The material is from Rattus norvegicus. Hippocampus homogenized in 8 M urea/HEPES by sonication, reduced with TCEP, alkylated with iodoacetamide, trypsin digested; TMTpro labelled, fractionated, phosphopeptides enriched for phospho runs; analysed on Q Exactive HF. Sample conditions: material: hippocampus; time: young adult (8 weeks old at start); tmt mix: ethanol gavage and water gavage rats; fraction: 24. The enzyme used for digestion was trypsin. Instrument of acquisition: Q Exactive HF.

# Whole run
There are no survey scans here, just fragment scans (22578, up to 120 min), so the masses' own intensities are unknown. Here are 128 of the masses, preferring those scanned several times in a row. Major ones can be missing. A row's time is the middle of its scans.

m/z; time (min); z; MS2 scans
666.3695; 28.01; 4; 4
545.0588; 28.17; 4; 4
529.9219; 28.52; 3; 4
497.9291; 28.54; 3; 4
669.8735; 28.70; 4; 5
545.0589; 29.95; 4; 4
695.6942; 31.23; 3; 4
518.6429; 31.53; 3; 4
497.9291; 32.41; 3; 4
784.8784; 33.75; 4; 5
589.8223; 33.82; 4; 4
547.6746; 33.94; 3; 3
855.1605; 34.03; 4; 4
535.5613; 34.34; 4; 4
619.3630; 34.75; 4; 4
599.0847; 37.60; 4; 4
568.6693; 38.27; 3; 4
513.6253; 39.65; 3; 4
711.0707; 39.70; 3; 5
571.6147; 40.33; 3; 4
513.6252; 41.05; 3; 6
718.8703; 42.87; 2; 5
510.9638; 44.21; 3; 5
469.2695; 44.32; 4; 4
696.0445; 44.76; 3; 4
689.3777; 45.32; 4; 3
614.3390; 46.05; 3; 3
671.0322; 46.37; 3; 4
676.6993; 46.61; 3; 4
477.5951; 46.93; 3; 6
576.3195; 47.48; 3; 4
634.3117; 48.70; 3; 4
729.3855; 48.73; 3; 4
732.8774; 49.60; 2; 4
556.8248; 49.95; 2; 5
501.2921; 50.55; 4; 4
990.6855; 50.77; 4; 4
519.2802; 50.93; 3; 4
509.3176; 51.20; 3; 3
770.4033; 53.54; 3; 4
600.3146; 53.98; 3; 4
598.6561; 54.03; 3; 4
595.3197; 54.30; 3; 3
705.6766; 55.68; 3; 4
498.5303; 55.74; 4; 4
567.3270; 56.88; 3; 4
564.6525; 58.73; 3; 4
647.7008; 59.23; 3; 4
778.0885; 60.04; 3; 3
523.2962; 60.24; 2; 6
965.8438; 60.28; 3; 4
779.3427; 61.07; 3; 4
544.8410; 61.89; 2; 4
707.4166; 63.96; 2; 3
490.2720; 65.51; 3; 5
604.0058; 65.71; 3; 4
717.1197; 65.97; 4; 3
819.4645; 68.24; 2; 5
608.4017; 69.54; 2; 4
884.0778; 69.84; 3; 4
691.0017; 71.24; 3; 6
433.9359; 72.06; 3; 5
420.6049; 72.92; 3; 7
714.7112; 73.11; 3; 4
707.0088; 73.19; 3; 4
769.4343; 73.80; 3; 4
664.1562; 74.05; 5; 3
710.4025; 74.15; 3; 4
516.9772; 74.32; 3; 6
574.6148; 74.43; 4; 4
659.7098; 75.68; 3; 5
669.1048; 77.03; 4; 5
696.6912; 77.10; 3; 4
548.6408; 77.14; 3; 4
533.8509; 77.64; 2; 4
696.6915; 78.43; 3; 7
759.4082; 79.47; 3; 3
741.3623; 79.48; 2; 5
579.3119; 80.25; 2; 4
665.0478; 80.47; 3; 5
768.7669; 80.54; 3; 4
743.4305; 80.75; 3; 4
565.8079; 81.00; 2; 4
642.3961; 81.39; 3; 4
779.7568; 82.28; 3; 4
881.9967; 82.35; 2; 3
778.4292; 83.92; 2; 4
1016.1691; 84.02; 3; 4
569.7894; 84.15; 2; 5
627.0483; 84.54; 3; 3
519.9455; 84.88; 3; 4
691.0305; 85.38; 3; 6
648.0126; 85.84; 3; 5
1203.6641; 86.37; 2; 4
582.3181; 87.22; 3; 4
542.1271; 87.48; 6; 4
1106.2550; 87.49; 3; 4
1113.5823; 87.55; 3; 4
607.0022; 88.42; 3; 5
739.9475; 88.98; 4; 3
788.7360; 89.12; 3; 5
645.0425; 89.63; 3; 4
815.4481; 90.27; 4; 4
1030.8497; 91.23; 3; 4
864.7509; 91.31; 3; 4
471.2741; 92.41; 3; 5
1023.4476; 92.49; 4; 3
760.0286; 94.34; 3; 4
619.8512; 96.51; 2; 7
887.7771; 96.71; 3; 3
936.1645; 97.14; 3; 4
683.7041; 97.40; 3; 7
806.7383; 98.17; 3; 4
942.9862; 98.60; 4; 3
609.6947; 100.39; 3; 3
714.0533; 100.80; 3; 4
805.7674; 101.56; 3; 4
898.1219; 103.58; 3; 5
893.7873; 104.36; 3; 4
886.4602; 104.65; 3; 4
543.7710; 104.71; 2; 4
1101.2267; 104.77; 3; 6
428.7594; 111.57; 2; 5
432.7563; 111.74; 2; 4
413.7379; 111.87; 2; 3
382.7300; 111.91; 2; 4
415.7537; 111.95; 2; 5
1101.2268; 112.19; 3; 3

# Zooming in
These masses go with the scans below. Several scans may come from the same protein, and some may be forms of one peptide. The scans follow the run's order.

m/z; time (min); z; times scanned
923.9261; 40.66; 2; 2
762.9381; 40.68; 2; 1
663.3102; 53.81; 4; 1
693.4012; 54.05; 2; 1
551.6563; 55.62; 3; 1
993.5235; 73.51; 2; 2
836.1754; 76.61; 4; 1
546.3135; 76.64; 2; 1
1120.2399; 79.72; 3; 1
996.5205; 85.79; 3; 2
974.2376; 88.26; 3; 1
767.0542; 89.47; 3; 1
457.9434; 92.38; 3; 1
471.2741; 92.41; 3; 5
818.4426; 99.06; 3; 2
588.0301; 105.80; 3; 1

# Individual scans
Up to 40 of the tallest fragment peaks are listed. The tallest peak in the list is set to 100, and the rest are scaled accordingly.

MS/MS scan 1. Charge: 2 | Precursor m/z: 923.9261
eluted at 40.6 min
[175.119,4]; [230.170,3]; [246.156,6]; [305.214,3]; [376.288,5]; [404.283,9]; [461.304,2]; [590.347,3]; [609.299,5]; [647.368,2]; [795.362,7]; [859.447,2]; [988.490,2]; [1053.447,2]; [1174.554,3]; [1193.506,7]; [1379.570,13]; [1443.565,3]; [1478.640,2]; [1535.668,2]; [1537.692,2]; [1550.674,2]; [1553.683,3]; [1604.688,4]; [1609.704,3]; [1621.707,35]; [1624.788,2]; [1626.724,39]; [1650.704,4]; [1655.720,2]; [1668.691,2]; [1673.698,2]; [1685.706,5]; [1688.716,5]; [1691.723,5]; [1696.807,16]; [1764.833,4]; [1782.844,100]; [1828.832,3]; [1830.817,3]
Peptide candidates:
- (tmtpro)-VGEGM(ox)EEGEFSEAR | high
Protein: Tubulin alpha-1A chain (Tuba1a, P68370) (or a close relative)
Fragment annotation: 175.119 (y1), 246.156 (y2), 305.214 (intact tag), 376.288 (a1), 404.283 (b1), 461.304 (b2), 590.347 (b3), 609.299 (y5), 647.368 (b4), 795.362 (y7), 859.447 (b6-CH4SO), 988.490 (b7-CH4SO), 1053.447 (y9), 1174.554 (b9-CH4SO), 1193.506 (y11-CH4SO), 1379.570 (y13-CH4SO), 1443.565 (y13), 1537.692 (b12-CH4SO)

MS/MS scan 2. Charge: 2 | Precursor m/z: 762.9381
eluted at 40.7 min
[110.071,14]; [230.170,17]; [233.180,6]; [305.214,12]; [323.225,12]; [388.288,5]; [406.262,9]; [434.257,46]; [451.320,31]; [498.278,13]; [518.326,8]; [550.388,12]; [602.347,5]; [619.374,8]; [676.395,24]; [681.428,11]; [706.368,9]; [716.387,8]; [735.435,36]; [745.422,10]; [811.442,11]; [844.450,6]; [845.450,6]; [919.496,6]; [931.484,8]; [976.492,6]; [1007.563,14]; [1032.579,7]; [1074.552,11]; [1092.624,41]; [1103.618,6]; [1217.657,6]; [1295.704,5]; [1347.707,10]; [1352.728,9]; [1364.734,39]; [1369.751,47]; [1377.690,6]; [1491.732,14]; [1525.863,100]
Peptide candidates:
- (tmtpro)-EPANQMVK(tmtpro) | very high
Protein: Tubulin alpha-1A chain (Tuba1a, P68370) (or a close relative)
Fragment annotation: 305.214 (intact tag), 406.262 (a1), 434.257 (b1), 451.320 (y1), 550.388 (y2), 602.347 (b3), 681.428 (y3), 716.387 (b4), 844.450 (b5), 845.450 (b5 isotope), 1074.552 (b7)

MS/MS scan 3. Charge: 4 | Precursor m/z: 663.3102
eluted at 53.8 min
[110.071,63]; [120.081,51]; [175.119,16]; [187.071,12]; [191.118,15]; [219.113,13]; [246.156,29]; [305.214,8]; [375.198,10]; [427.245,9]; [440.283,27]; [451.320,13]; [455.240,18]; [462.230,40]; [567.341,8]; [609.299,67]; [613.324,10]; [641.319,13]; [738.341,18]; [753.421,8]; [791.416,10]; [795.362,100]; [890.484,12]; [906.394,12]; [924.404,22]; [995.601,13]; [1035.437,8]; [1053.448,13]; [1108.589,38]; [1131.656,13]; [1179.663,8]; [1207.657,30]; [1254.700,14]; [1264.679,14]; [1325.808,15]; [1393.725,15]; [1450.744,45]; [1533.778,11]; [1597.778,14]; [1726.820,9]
Relative to scan 1, this peptide measures about 803.37 Da heavier. The peaks in common include scan 1's y1, y2, y5, y7 and y9. Moved by the same mass: that scan's b1 to 1207.657 (b7 here), b2 to 1264.679 (b8 here), b3 to 1393.725 (b9 here), b4 to 1450.744 (b10 here).
Peptide candidates:
- (tmtpro)-AFVHWYVGEGM(ox)EEGEFSEAR | very high
Protein: Tubulin alpha-1A chain (Tuba1a, P68370) (or a close relative)
Fragment annotation: 110.071 (Imm-H), 120.081 (Imm-F), 175.119 (y1), 187.071 (GE internal), 246.156 (y2), 305.214 (intact tag), 375.198 (y3), 462.230 (y4), 609.299 (y5), 738.341 (y6), 795.362 (y7), 906.394 (y8-H2O), 924.404 (y8), 1035.437 (y9-H2O), 1053.448 (y9), 1108.589 (b6), 1179.663 (a7), 1207.657 (b7), 1264.679 (b8), 1393.725 (b9), 1450.744 (b10), 1533.778 (b11-CH4SO), 1597.778 (b11), 1726.820 (b12)

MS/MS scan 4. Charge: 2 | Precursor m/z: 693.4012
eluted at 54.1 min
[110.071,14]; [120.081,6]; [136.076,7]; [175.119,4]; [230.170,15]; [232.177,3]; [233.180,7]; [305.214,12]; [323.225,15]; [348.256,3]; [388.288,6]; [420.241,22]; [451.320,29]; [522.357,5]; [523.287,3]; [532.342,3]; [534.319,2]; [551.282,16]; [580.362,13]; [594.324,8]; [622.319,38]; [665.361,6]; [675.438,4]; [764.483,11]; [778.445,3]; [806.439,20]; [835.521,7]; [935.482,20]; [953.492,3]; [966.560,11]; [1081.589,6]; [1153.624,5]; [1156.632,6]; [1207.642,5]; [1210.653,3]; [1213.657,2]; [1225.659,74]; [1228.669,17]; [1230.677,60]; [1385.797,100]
Peptide candidates:
- (tmtpro)-DMAALEK(tmtpro) | very high
Protein: Tubulin alpha-1A chain (Tuba1a, P68370) (or a close relative)
Fragment annotation: 305.214 (intact tag), 420.241 (b1), 451.320 (y1), 523.287 (a2), 551.282 (b2), 580.362 (y2), 594.324 (a3), 622.319 (b3), 675.438 (y3-H2O), 764.483 (y4), 778.445 (a5), 806.439 (b5), 835.521 (y5), 935.482 (b6), 966.560 (y6), 1385.797 (parent)

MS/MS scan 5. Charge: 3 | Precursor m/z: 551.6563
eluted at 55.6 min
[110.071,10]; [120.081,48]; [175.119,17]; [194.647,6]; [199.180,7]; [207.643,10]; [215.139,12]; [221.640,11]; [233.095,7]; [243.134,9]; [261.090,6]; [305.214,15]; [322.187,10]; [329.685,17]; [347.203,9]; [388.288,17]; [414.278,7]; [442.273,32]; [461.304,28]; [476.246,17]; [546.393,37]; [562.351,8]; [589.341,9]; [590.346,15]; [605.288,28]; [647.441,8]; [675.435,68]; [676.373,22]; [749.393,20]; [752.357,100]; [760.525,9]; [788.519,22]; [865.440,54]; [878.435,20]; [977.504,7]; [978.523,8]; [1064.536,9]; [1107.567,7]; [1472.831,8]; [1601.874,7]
Peptide candidates:
- LK(tmtpro)ELIFEETAR | very high
Protein: Mitogen-activated protein kinase 1 (Mapk1, P63086)
Fragment annotation: 120.081 (Imm-F), 175.119 (y1), 215.139 (EL-CO internal), 243.134 (EL internal), 305.214 (intact tag), 347.203 (y3), 476.246 (y4), 546.393 (b2), 562.351 (K(tmtpro)E internal), 605.288 (y5), 647.441 (a3), 675.435 (b3), 752.357 (y6), 760.525 (a4), 788.519 (b4), 865.440 (y7), 978.523 (y8), 1107.567 (y9)

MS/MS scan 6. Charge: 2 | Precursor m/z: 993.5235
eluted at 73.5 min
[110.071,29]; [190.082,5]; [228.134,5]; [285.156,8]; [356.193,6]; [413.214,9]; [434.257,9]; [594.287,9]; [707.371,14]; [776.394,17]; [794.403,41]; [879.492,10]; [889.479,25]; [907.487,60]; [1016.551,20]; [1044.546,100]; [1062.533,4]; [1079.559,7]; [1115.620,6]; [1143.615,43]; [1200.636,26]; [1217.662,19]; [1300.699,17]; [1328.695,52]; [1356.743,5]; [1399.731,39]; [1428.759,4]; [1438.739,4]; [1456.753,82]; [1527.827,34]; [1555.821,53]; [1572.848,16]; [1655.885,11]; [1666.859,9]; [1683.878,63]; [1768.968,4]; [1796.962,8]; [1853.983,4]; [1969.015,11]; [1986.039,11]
Peptide candidates:
- (tmtpro)-EC(cam)ISIHVGQAGVQIGN | very high
Protein: Tubulin alpha-1A chain (Tuba1a, P68370) (or a close relative)
Fragment annotation: 110.071 (Imm-H), 190.082 (y2), 228.134 (VQ internal), 285.156 (y3-H2O), 356.193 (VGQA internal), 413.214 (y4-H2O), 434.257 (b1), 594.287 (b2), 707.371 (b3), 776.394 (b4-H2O), 794.403 (b4), 879.492 (a5), 889.479 (b5-H2O), 907.487 (b5), 1016.551 (a6), 1044.546 (b6), 1062.533 (y11-NH3), 1079.559 (y11), 1115.620 (a7), 1143.615 (b7), 1200.636 (b8), 1300.699 (a9), 1328.695 (b9), 1399.731 (b10), 1428.759 (a11), 1438.739 (b11-H2O), 1456.753 (b11), 1527.827 (a12), 1555.821 (b12), 1655.885 (a13), 1666.859 (b13-NH3), 1683.878 (b13), 1768.968 (a14), 1796.962 (b14), 1853.983 (b15), 1986.039 (parent)

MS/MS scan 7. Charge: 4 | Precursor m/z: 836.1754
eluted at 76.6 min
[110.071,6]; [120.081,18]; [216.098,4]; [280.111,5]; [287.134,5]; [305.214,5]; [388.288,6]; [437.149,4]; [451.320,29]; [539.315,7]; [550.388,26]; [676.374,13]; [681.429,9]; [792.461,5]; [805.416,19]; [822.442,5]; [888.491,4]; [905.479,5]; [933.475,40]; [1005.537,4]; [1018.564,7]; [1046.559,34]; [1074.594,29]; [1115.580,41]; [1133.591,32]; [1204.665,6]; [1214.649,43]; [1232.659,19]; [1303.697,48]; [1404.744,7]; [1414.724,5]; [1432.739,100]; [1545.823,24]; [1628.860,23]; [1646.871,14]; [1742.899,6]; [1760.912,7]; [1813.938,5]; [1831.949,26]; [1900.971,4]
Peptide candidates:
- (tmtpro)-AYHEQLSVAEITNAC(cam)FEPAN(-nh3)QMVK(tmtpro) | low
- (tmtpro)-AYHEQLSVAEITNAC(cam)FEPANQ(-nh3)MVK(tmtpro) | very low
Localization is not certain.
Protein: Tubulin alpha-1A chain (Tuba1a, P68370) (or a close relative), if the peptide is right
Fragment annotation for the leading candidate: 110.071 (Imm-H), 120.081 (Imm-F), 216.098 (TN internal), 287.134 (TNA internal), 305.214 (intact tag), 437.149 (C(cam)FE internal), 451.320 (y1), 539.315 (b2), 550.388 (y2), 676.374 (b3), 681.429 (y3), 792.461 (y4-NH3), 805.416 (b4), 905.479 (a5), 933.475 (b5), 1018.564 (a6), 1046.559 (b6), 1074.594 (y7), 1115.580 (b7-H2O), 1133.591 (b7), 1204.665 (a8), 1214.649 (b8-H2O), 1232.659 (b8), 1303.697 (b9), 1404.744 (a10), 1414.724 (b10-H2O), 1432.739 (b10), 1545.823 (b11), 1628.860 (b12-H2O), 1646.871 (b12), 1742.899 (b13-H2O), 1760.912 (b13), 1813.938 (b14-H2O), 1831.949 (b14)

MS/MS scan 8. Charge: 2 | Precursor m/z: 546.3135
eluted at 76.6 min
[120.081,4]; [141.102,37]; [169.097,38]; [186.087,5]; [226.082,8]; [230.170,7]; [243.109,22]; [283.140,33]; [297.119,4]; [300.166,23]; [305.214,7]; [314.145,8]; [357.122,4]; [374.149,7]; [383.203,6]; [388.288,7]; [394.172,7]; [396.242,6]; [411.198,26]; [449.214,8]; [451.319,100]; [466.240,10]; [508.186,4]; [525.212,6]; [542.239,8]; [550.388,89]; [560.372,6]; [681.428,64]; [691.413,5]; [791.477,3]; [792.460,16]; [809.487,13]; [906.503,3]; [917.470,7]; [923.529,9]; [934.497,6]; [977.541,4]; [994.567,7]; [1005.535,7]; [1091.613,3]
Relative to scan 2, the neutral mass is about 433.25 Da lighter. Recurring here: that scan's y1, y2 and y3. Shifted by that mass: that scan's b3 to 169.097 (b2 here), b4 to 283.140 (b3 here), b5 to 411.198 (b4 here).
Peptide candidates:
- PANQMVK(tmtpro) | very high
Protein: Tubulin alpha-1A chain (Tuba1a, P68370) (or a close relative)
Fragment annotation: 141.102 (a2), 169.097 (b2), 186.087 (AN internal), 243.109 (NQ internal), 283.140 (b3), 305.214 (intact tag), 314.145 (ANQ internal), 374.149 (NQM internal), 383.203 (a4), 394.172 (b4-NH3), 411.198 (b4), 451.319 (y1), 525.212 (b5-NH3), 542.239 (b5), 550.388 (y2), 681.428 (y3), 791.477 (y4-H2O), 792.460 (y4-NH3), 809.487 (y4), 906.503 (y5-NH3), 923.529 (y5), 977.541 (y6-NH3), 994.567 (y6), 1091.613 (parent)

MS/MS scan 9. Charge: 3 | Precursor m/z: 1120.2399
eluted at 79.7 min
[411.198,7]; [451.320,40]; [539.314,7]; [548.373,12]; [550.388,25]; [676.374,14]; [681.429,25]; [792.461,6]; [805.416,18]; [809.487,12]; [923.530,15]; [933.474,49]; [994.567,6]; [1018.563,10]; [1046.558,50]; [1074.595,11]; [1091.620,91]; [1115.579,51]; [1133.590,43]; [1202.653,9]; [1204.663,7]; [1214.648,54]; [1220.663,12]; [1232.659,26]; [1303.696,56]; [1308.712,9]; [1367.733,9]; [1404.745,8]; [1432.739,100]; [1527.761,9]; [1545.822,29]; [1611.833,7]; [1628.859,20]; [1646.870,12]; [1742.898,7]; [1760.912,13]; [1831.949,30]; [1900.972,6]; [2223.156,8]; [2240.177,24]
Compared with scan 2, the neutral mass is about 1833.84 Da heavier. The peaks in common include scan 2's y1, y2 and y3.
Peptide candidates:
- (tmtpro)-AYHEQLSVAEITNAC(cam)FEPANQMVK(tmtpro) | very high
Protein: Tubulin alpha-1A chain (Tuba1a, P68370) (or a close relative)
Fragment annotation: 411.198 (PANQ internal), 451.320 (y1), 539.314 (b2), 550.388 (y2), 676.374 (b3), 681.429 (y3), 792.461 (y4-NH3), 805.416 (b4), 809.487 (y4), 923.530 (y5), 933.474 (b5), 994.567 (y6), 1018.563 (a6), 1046.558 (b6), 1074.595 (y7-NH3), 1091.620 (y7), 1115.579 (b7-H2O), 1133.590 (b7), 1202.653 (y8-H2O), 1204.663 (a8), 1214.648 (b8-H2O), 1220.663 (y8), 1232.659 (b8), 1303.696 (b9), 1367.733 (y9), 1404.745 (a10), 1432.739 (b10), 1527.761 (y10), 1545.822 (b11), 1628.859 (b12-H2O), 1646.870 (b12), 1742.898 (b13-H2O), 1760.912 (b13), 1831.949 (b14)

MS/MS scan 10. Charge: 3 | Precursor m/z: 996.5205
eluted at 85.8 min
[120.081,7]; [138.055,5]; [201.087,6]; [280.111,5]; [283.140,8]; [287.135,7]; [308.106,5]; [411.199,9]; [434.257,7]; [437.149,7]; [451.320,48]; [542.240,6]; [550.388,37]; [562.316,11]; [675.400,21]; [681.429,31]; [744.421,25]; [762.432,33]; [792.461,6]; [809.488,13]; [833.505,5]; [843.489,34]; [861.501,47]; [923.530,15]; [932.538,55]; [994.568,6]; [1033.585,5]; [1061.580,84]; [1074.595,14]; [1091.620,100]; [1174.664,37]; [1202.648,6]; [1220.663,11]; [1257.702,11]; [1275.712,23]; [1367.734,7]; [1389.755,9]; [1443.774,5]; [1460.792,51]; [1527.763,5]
Compared with scan 9, this peptide measures about 371.16 Da lighter. The peaks in common include scan 9's y3, y4, y5, y6, y7, y8, y9 and y10. Moved by the same mass: that scan's b4 to 434.257 (b1 here), b5 to 562.316 (b2 here), b6 to 675.400 (b3 here), b7 to 762.432 (b4 here), b8 to 861.501 (b5 here).
Peptide candidates:
- (tmtpro)-EQLSVAEITNAC(cam)FEPANQMVK(tmtpro) | very high
Protein: Tubulin alpha-1A chain (Tuba1a, P68370) (or a close relative)
Fragment annotation: 120.081 (Imm-F), 201.087 (AE internal), 280.111 (C(cam)F-CO internal), 283.140 (PAN internal), 287.135 (TNA internal), 308.106 (C(cam)F internal), 411.199 (PANQ internal), 434.257 (b1), 437.149 (C(cam)FE internal), 451.320 (y1), 542.240 (PANQM internal), 550.388 (y2), 562.316 (b2), 675.400 (b3), 681.429 (y3), 744.421 (b4-H2O), 762.432 (b4), 792.461 (y4-NH3), 809.488 (y4), 833.505 (a5), 843.489 (b5-H2O), 861.501 (b5), 923.530 (y5), 932.538 (b6), 994.568 (y6), 1033.585 (a7), 1061.580 (b7), 1074.595 (y7-NH3), 1091.620 (y7), 1174.664 (b8), 1202.648 (y8-H2O), 1220.663 (y8), 1257.702 (b9-H2O), 1275.712 (b9), 1367.734 (y9), 1389.755 (b10), 1443.774 (b11-NH3), 1460.792 (b11), 1527.763 (y10)

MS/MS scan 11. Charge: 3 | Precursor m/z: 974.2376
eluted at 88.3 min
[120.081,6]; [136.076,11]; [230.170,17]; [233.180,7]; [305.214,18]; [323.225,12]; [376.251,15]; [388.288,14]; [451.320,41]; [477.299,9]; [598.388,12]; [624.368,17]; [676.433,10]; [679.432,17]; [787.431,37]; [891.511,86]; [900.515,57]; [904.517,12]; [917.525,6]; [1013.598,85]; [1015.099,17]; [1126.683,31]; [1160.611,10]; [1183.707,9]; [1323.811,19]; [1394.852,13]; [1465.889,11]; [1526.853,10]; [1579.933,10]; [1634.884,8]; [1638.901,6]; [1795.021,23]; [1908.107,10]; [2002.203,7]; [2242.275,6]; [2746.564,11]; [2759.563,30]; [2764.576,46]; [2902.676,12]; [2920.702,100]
Peptide candidates:
- (tmtpro)-ATFYLLIGSANAAK(tmtpro)PDLDK(tmtpro) | very high
Protein: Mitochondrial import receptor subunit TOM70 (Tomm70, Q75Q39)
Fragment annotation: 120.081 (Imm-F), 136.076 (Imm-Y), 305.214 (intact tag), 376.251 (b1), 451.320 (y1), 477.299 (b2), 624.368 (b3), 679.432 (y3), 787.431 (b4), 891.511 (y5), 900.515 (b5), 1013.598 (b6), 1126.683 (b7), 1183.707 (b8), 1323.811 (y6), 1394.852 (y7), 1465.889 (y8), 1526.853 (b12), 1579.933 (y9), 1795.021 (y12), 1908.107 (y13), 2242.275 (b16), 2920.702 (parent)

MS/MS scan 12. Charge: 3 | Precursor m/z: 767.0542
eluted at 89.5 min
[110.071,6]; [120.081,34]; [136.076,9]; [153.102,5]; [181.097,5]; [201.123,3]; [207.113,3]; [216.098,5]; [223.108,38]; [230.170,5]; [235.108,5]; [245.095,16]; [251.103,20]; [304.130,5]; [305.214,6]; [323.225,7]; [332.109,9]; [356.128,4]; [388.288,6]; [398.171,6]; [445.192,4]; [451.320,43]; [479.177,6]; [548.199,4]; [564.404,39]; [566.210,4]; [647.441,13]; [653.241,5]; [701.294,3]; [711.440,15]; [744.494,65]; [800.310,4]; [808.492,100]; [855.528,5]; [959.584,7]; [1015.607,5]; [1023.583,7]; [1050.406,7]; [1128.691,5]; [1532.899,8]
Peptide candidates:
- SYFSSFTDDIISQPM(ox)LK(tmtpro) | very high
Protein: Mitochondrial import receptor subunit TOM70 (Tomm70, Q75Q39)
Fragment annotation: 120.081 (Imm-F), 136.076 (Imm-Y), 201.123 (IS internal), 207.113 (FS-CO internal), 216.098 (SQ internal), 223.108 (a2), 235.108 (FS internal), 245.095 (PM(ox) internal), 251.103 (b2), 305.214 (intact tag), 332.109 (TDD internal), 398.171 (b3), 445.192 (TDDI internal), 451.320 (y1), 479.177 (FTDD internal), 564.404 (y2), 647.441 (y3-CH4SO), 701.294 (b6-H2O), 711.440 (y3), 744.494 (y4-CH4SO), 808.492 (y4), 959.584 (y6-CH4SO), 1023.583 (y6), 1050.406 (b9)

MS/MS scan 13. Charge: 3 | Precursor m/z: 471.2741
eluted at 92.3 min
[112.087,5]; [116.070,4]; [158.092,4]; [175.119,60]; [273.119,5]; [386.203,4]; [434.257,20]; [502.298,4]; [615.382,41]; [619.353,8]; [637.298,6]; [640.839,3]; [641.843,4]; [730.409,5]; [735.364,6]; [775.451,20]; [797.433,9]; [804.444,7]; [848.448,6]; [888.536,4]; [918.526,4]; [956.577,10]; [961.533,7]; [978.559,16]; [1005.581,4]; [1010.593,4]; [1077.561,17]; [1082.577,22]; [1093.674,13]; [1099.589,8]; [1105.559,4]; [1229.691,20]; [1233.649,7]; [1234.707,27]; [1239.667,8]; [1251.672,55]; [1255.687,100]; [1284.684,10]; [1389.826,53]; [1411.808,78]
Peptide candidates:
- (tmtpro)-EIIDLVLDR, carrying a sodium ion in place of a proton (+21.982 Da) at an undetermined site | high
Protein: Tubulin alpha-1A chain (Tuba1a, P68370) (or a close relative)
Fragment annotation: 112.087 (Imm-R-NH3), 158.092 (y1-NH3), 175.119 (y1), 273.119 (y2-NH3), 386.203 (y3-NH3), 434.257 (b1), 502.298 (y4), 615.382 (y5), 735.364 (y6-NH3), 797.433 (b4), 848.448 (y7-NH3), 961.533 (y8-NH3), 978.559 (y8), 1411.808 (parent)

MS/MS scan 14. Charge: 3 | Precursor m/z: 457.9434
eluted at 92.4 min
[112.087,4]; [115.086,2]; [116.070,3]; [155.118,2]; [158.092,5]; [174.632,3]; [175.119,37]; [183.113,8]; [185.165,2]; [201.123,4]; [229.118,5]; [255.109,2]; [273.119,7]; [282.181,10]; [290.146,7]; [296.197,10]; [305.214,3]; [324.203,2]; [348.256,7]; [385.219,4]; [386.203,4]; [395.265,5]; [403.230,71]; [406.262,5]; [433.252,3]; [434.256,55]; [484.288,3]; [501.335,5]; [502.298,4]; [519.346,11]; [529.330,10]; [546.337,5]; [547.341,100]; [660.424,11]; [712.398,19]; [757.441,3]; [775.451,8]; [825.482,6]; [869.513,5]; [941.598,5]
Against scan 13, this peptide measures about 39.99 Da lighter. Recurring here: scan 13's b1, y1 and y4. Moved by the same mass: scan 13's b4 to 757.441.
Peptide candidates:
- (tmtpro)-EIID(-h2o)LVLDR | low
Protein: Tubulin alpha-1A chain (Tuba1a, P68370) (or a close relative), if the peptide is right
Fragment annotation: 112.087 (Imm-R-NH3), 158.092 (y1-NH3), 175.119 (y1), 201.123 (LD-CO internal), 229.118 (LD internal), 273.119 (y2-NH3), 290.146 (y2), 305.214 (intact tag), 385.219 (y3-H2O), 386.203 (y3-NH3), 403.230 (y3), 406.262 (a1), 434.256 (b1), 484.288 (y4-H2O), 502.298 (y4), 519.346 (a2), 529.330 (b2-H2O), 547.341 (b2), 660.424 (b3), 712.398 (y6), 757.441 (b4), 825.482 (y7)

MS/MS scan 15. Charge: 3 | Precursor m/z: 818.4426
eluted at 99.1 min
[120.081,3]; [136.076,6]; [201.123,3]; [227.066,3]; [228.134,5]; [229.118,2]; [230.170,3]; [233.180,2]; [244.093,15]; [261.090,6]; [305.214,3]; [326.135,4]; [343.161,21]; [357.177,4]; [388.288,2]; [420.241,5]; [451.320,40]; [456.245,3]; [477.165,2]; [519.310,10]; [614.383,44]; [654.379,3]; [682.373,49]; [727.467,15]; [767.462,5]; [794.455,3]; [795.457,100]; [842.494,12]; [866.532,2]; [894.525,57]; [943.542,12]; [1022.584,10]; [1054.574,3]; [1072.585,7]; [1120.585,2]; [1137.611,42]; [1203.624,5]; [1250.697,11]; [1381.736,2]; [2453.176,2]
Peptide candidates:
- (tmtpro)-DVYIVQDLMETDLYK(tmtpro) | very high
Protein: Mitogen-activated protein kinase 1 (Mapk1, P63086) (or a close relative)
Fragment annotation: 136.076 (Imm-Y), 201.123 (DL-CO internal), 228.134 (VQ internal), 229.118 (DL internal), 244.093 (QD internal), 261.090 (ME internal), 305.214 (intact tag), 343.161 (VQD internal), 357.177 (QDL internal), 420.241 (b1), 451.320 (y1), 456.245 (IVQD internal), 477.165 (METD internal), 519.310 (b2), 614.383 (y2), 654.379 (a3), 682.373 (b3), 727.467 (y3), 767.462 (a4), 795.457 (b4), 842.494 (y4), 866.532 (a5), 894.525 (b5), 943.542 (y5), 1022.584 (b6), 1054.574 (y6-H2O), 1072.585 (y6), 1120.585 (b7-NH3), 1137.611 (b7), 1203.624 (y7), 1250.697 (b8), 1381.736 (b9)

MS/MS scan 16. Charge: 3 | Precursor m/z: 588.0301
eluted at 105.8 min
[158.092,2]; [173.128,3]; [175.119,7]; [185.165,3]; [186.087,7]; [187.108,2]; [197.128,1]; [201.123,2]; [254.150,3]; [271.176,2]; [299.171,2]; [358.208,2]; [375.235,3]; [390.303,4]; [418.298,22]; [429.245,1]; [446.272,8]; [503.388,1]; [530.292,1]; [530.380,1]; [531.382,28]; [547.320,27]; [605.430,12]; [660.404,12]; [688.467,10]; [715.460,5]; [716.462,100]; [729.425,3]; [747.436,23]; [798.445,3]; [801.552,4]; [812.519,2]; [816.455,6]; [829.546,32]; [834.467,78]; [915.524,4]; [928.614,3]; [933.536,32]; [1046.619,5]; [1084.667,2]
Peptide candidates:
- (tmtpro)-LIGQIVSSITASLR | very high
Protein: Tubulin alpha-1A chain (Tuba1a, P68370) (or a close relative)
Fragment annotation: 158.092 (y1-NH3), 173.128 (SI-CO internal), 175.119 (y1), 186.087 (GQ internal), 187.108 (VS internal), 201.123 (SI internal), 271.176 (y2-NH3), 299.171 (IGQ internal), 358.208 (y3-NH3), 375.235 (y3), 390.303 (a1), 418.298 (b1), 429.245 (y4-NH3), 446.272 (y4), 503.388 (a2), 530.292 (y5-NH3), 531.382 (b2), 547.320 (y5), 660.404 (y6), 688.467 (a4), 716.462 (b4), 729.425 (y7-H2O), 747.436 (y7), 801.552 (a5), 812.519 (b5-NH3), 816.455 (y8-H2O), 829.546 (b5), 834.467 (y8), 915.524 (y9-H2O), 928.614 (b6), 933.536 (y9), 1046.619 (y10), 1084.667 (b8-H2O)

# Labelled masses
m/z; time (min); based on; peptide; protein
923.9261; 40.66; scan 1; (tmtpro)-VGEGM(ox)EEGEFSEAR; Tuba1a (or a close relative)
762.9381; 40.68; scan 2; (tmtpro)-EPANQMVK(tmtpro); Tuba1a (or a close relative)
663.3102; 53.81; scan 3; (tmtpro)-AFVHWYVGEGM(ox)EEGEFSEAR; Tuba1a (or a close relative)
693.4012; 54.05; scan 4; (tmtpro)-DMAALEK(tmtpro); Tuba1a (or a close relative)
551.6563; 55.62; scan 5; LK(tmtpro)ELIFEETAR; Mapk1
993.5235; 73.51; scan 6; (tmtpro)-EC(cam)ISIHVGQAGVQIGN; Tuba1a (or a close relative)
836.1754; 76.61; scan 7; (tmtpro)-AYHEQLSVAEITNAC(cam)FEPAN(-nh3)QMVK(tmtpro) (only a guess); Tuba1a (or a close relative), if the peptide is right
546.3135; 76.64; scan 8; PANQMVK(tmtpro); Tuba1a (or a close relative)
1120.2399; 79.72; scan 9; (tmtpro)-AYHEQLSVAEITNAC(cam)FEPANQMVK(tmtpro); Tuba1a (or a close relative)
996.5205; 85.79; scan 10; (tmtpro)-EQLSVAEITNAC(cam)FEPANQMVK(tmtpro); Tuba1a (or a close relative)
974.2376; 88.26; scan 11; (tmtpro)-ATFYLLIGSANAAK(tmtpro)PDLDK(tmtpro); Tomm70
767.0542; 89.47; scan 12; SYFSSFTDDIISQPM(ox)LK(tmtpro); Tomm70
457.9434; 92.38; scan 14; (tmtpro)-EIID(-h2o)LVLDR (uncertain); Tuba1a (or a close relative), if the peptide is right
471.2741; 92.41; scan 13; (tmtpro)-EIIDLVLDR and a sodium ion in place of a proton (+21.982 Da), position not fixed by the fragments; Tuba1a (or a close relative)
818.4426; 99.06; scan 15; (tmtpro)-DVYIVQDLMETDLYK(tmtpro); Mapk1 (or a close relative)
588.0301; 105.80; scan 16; (tmtpro)-LIGQIVSSITASLR; Tuba1a (or a close relative)

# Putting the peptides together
- Scans 1, 2, 3, 4, 6, 8, 9, 10, 13 and 16: 10 peptides of Tubulin alpha-1A chain (Tuba1a, P68370). These scans cover residues 3-18, 113-121, 230-243, 281-304, 403-422 and 424-430 of its 451 residues. Each could also come from a close relative. Scans 7 and 14 may belong here too.
- Scans 5 and 15: 2 peptides of Mitogen-activated protein kinase 1 (Mapk1, P63086). These scans cover residues 98-112 and 341-351 of its 358 residues. 1 of the peptides could also come from a close relative.
- Scans 11 and 12: 2 peptides of Mitochondrial import receptor subunit TOM70 (Tomm70, Q75Q39). These scans cover residues 261-277 and 338-356 of its 610 residues.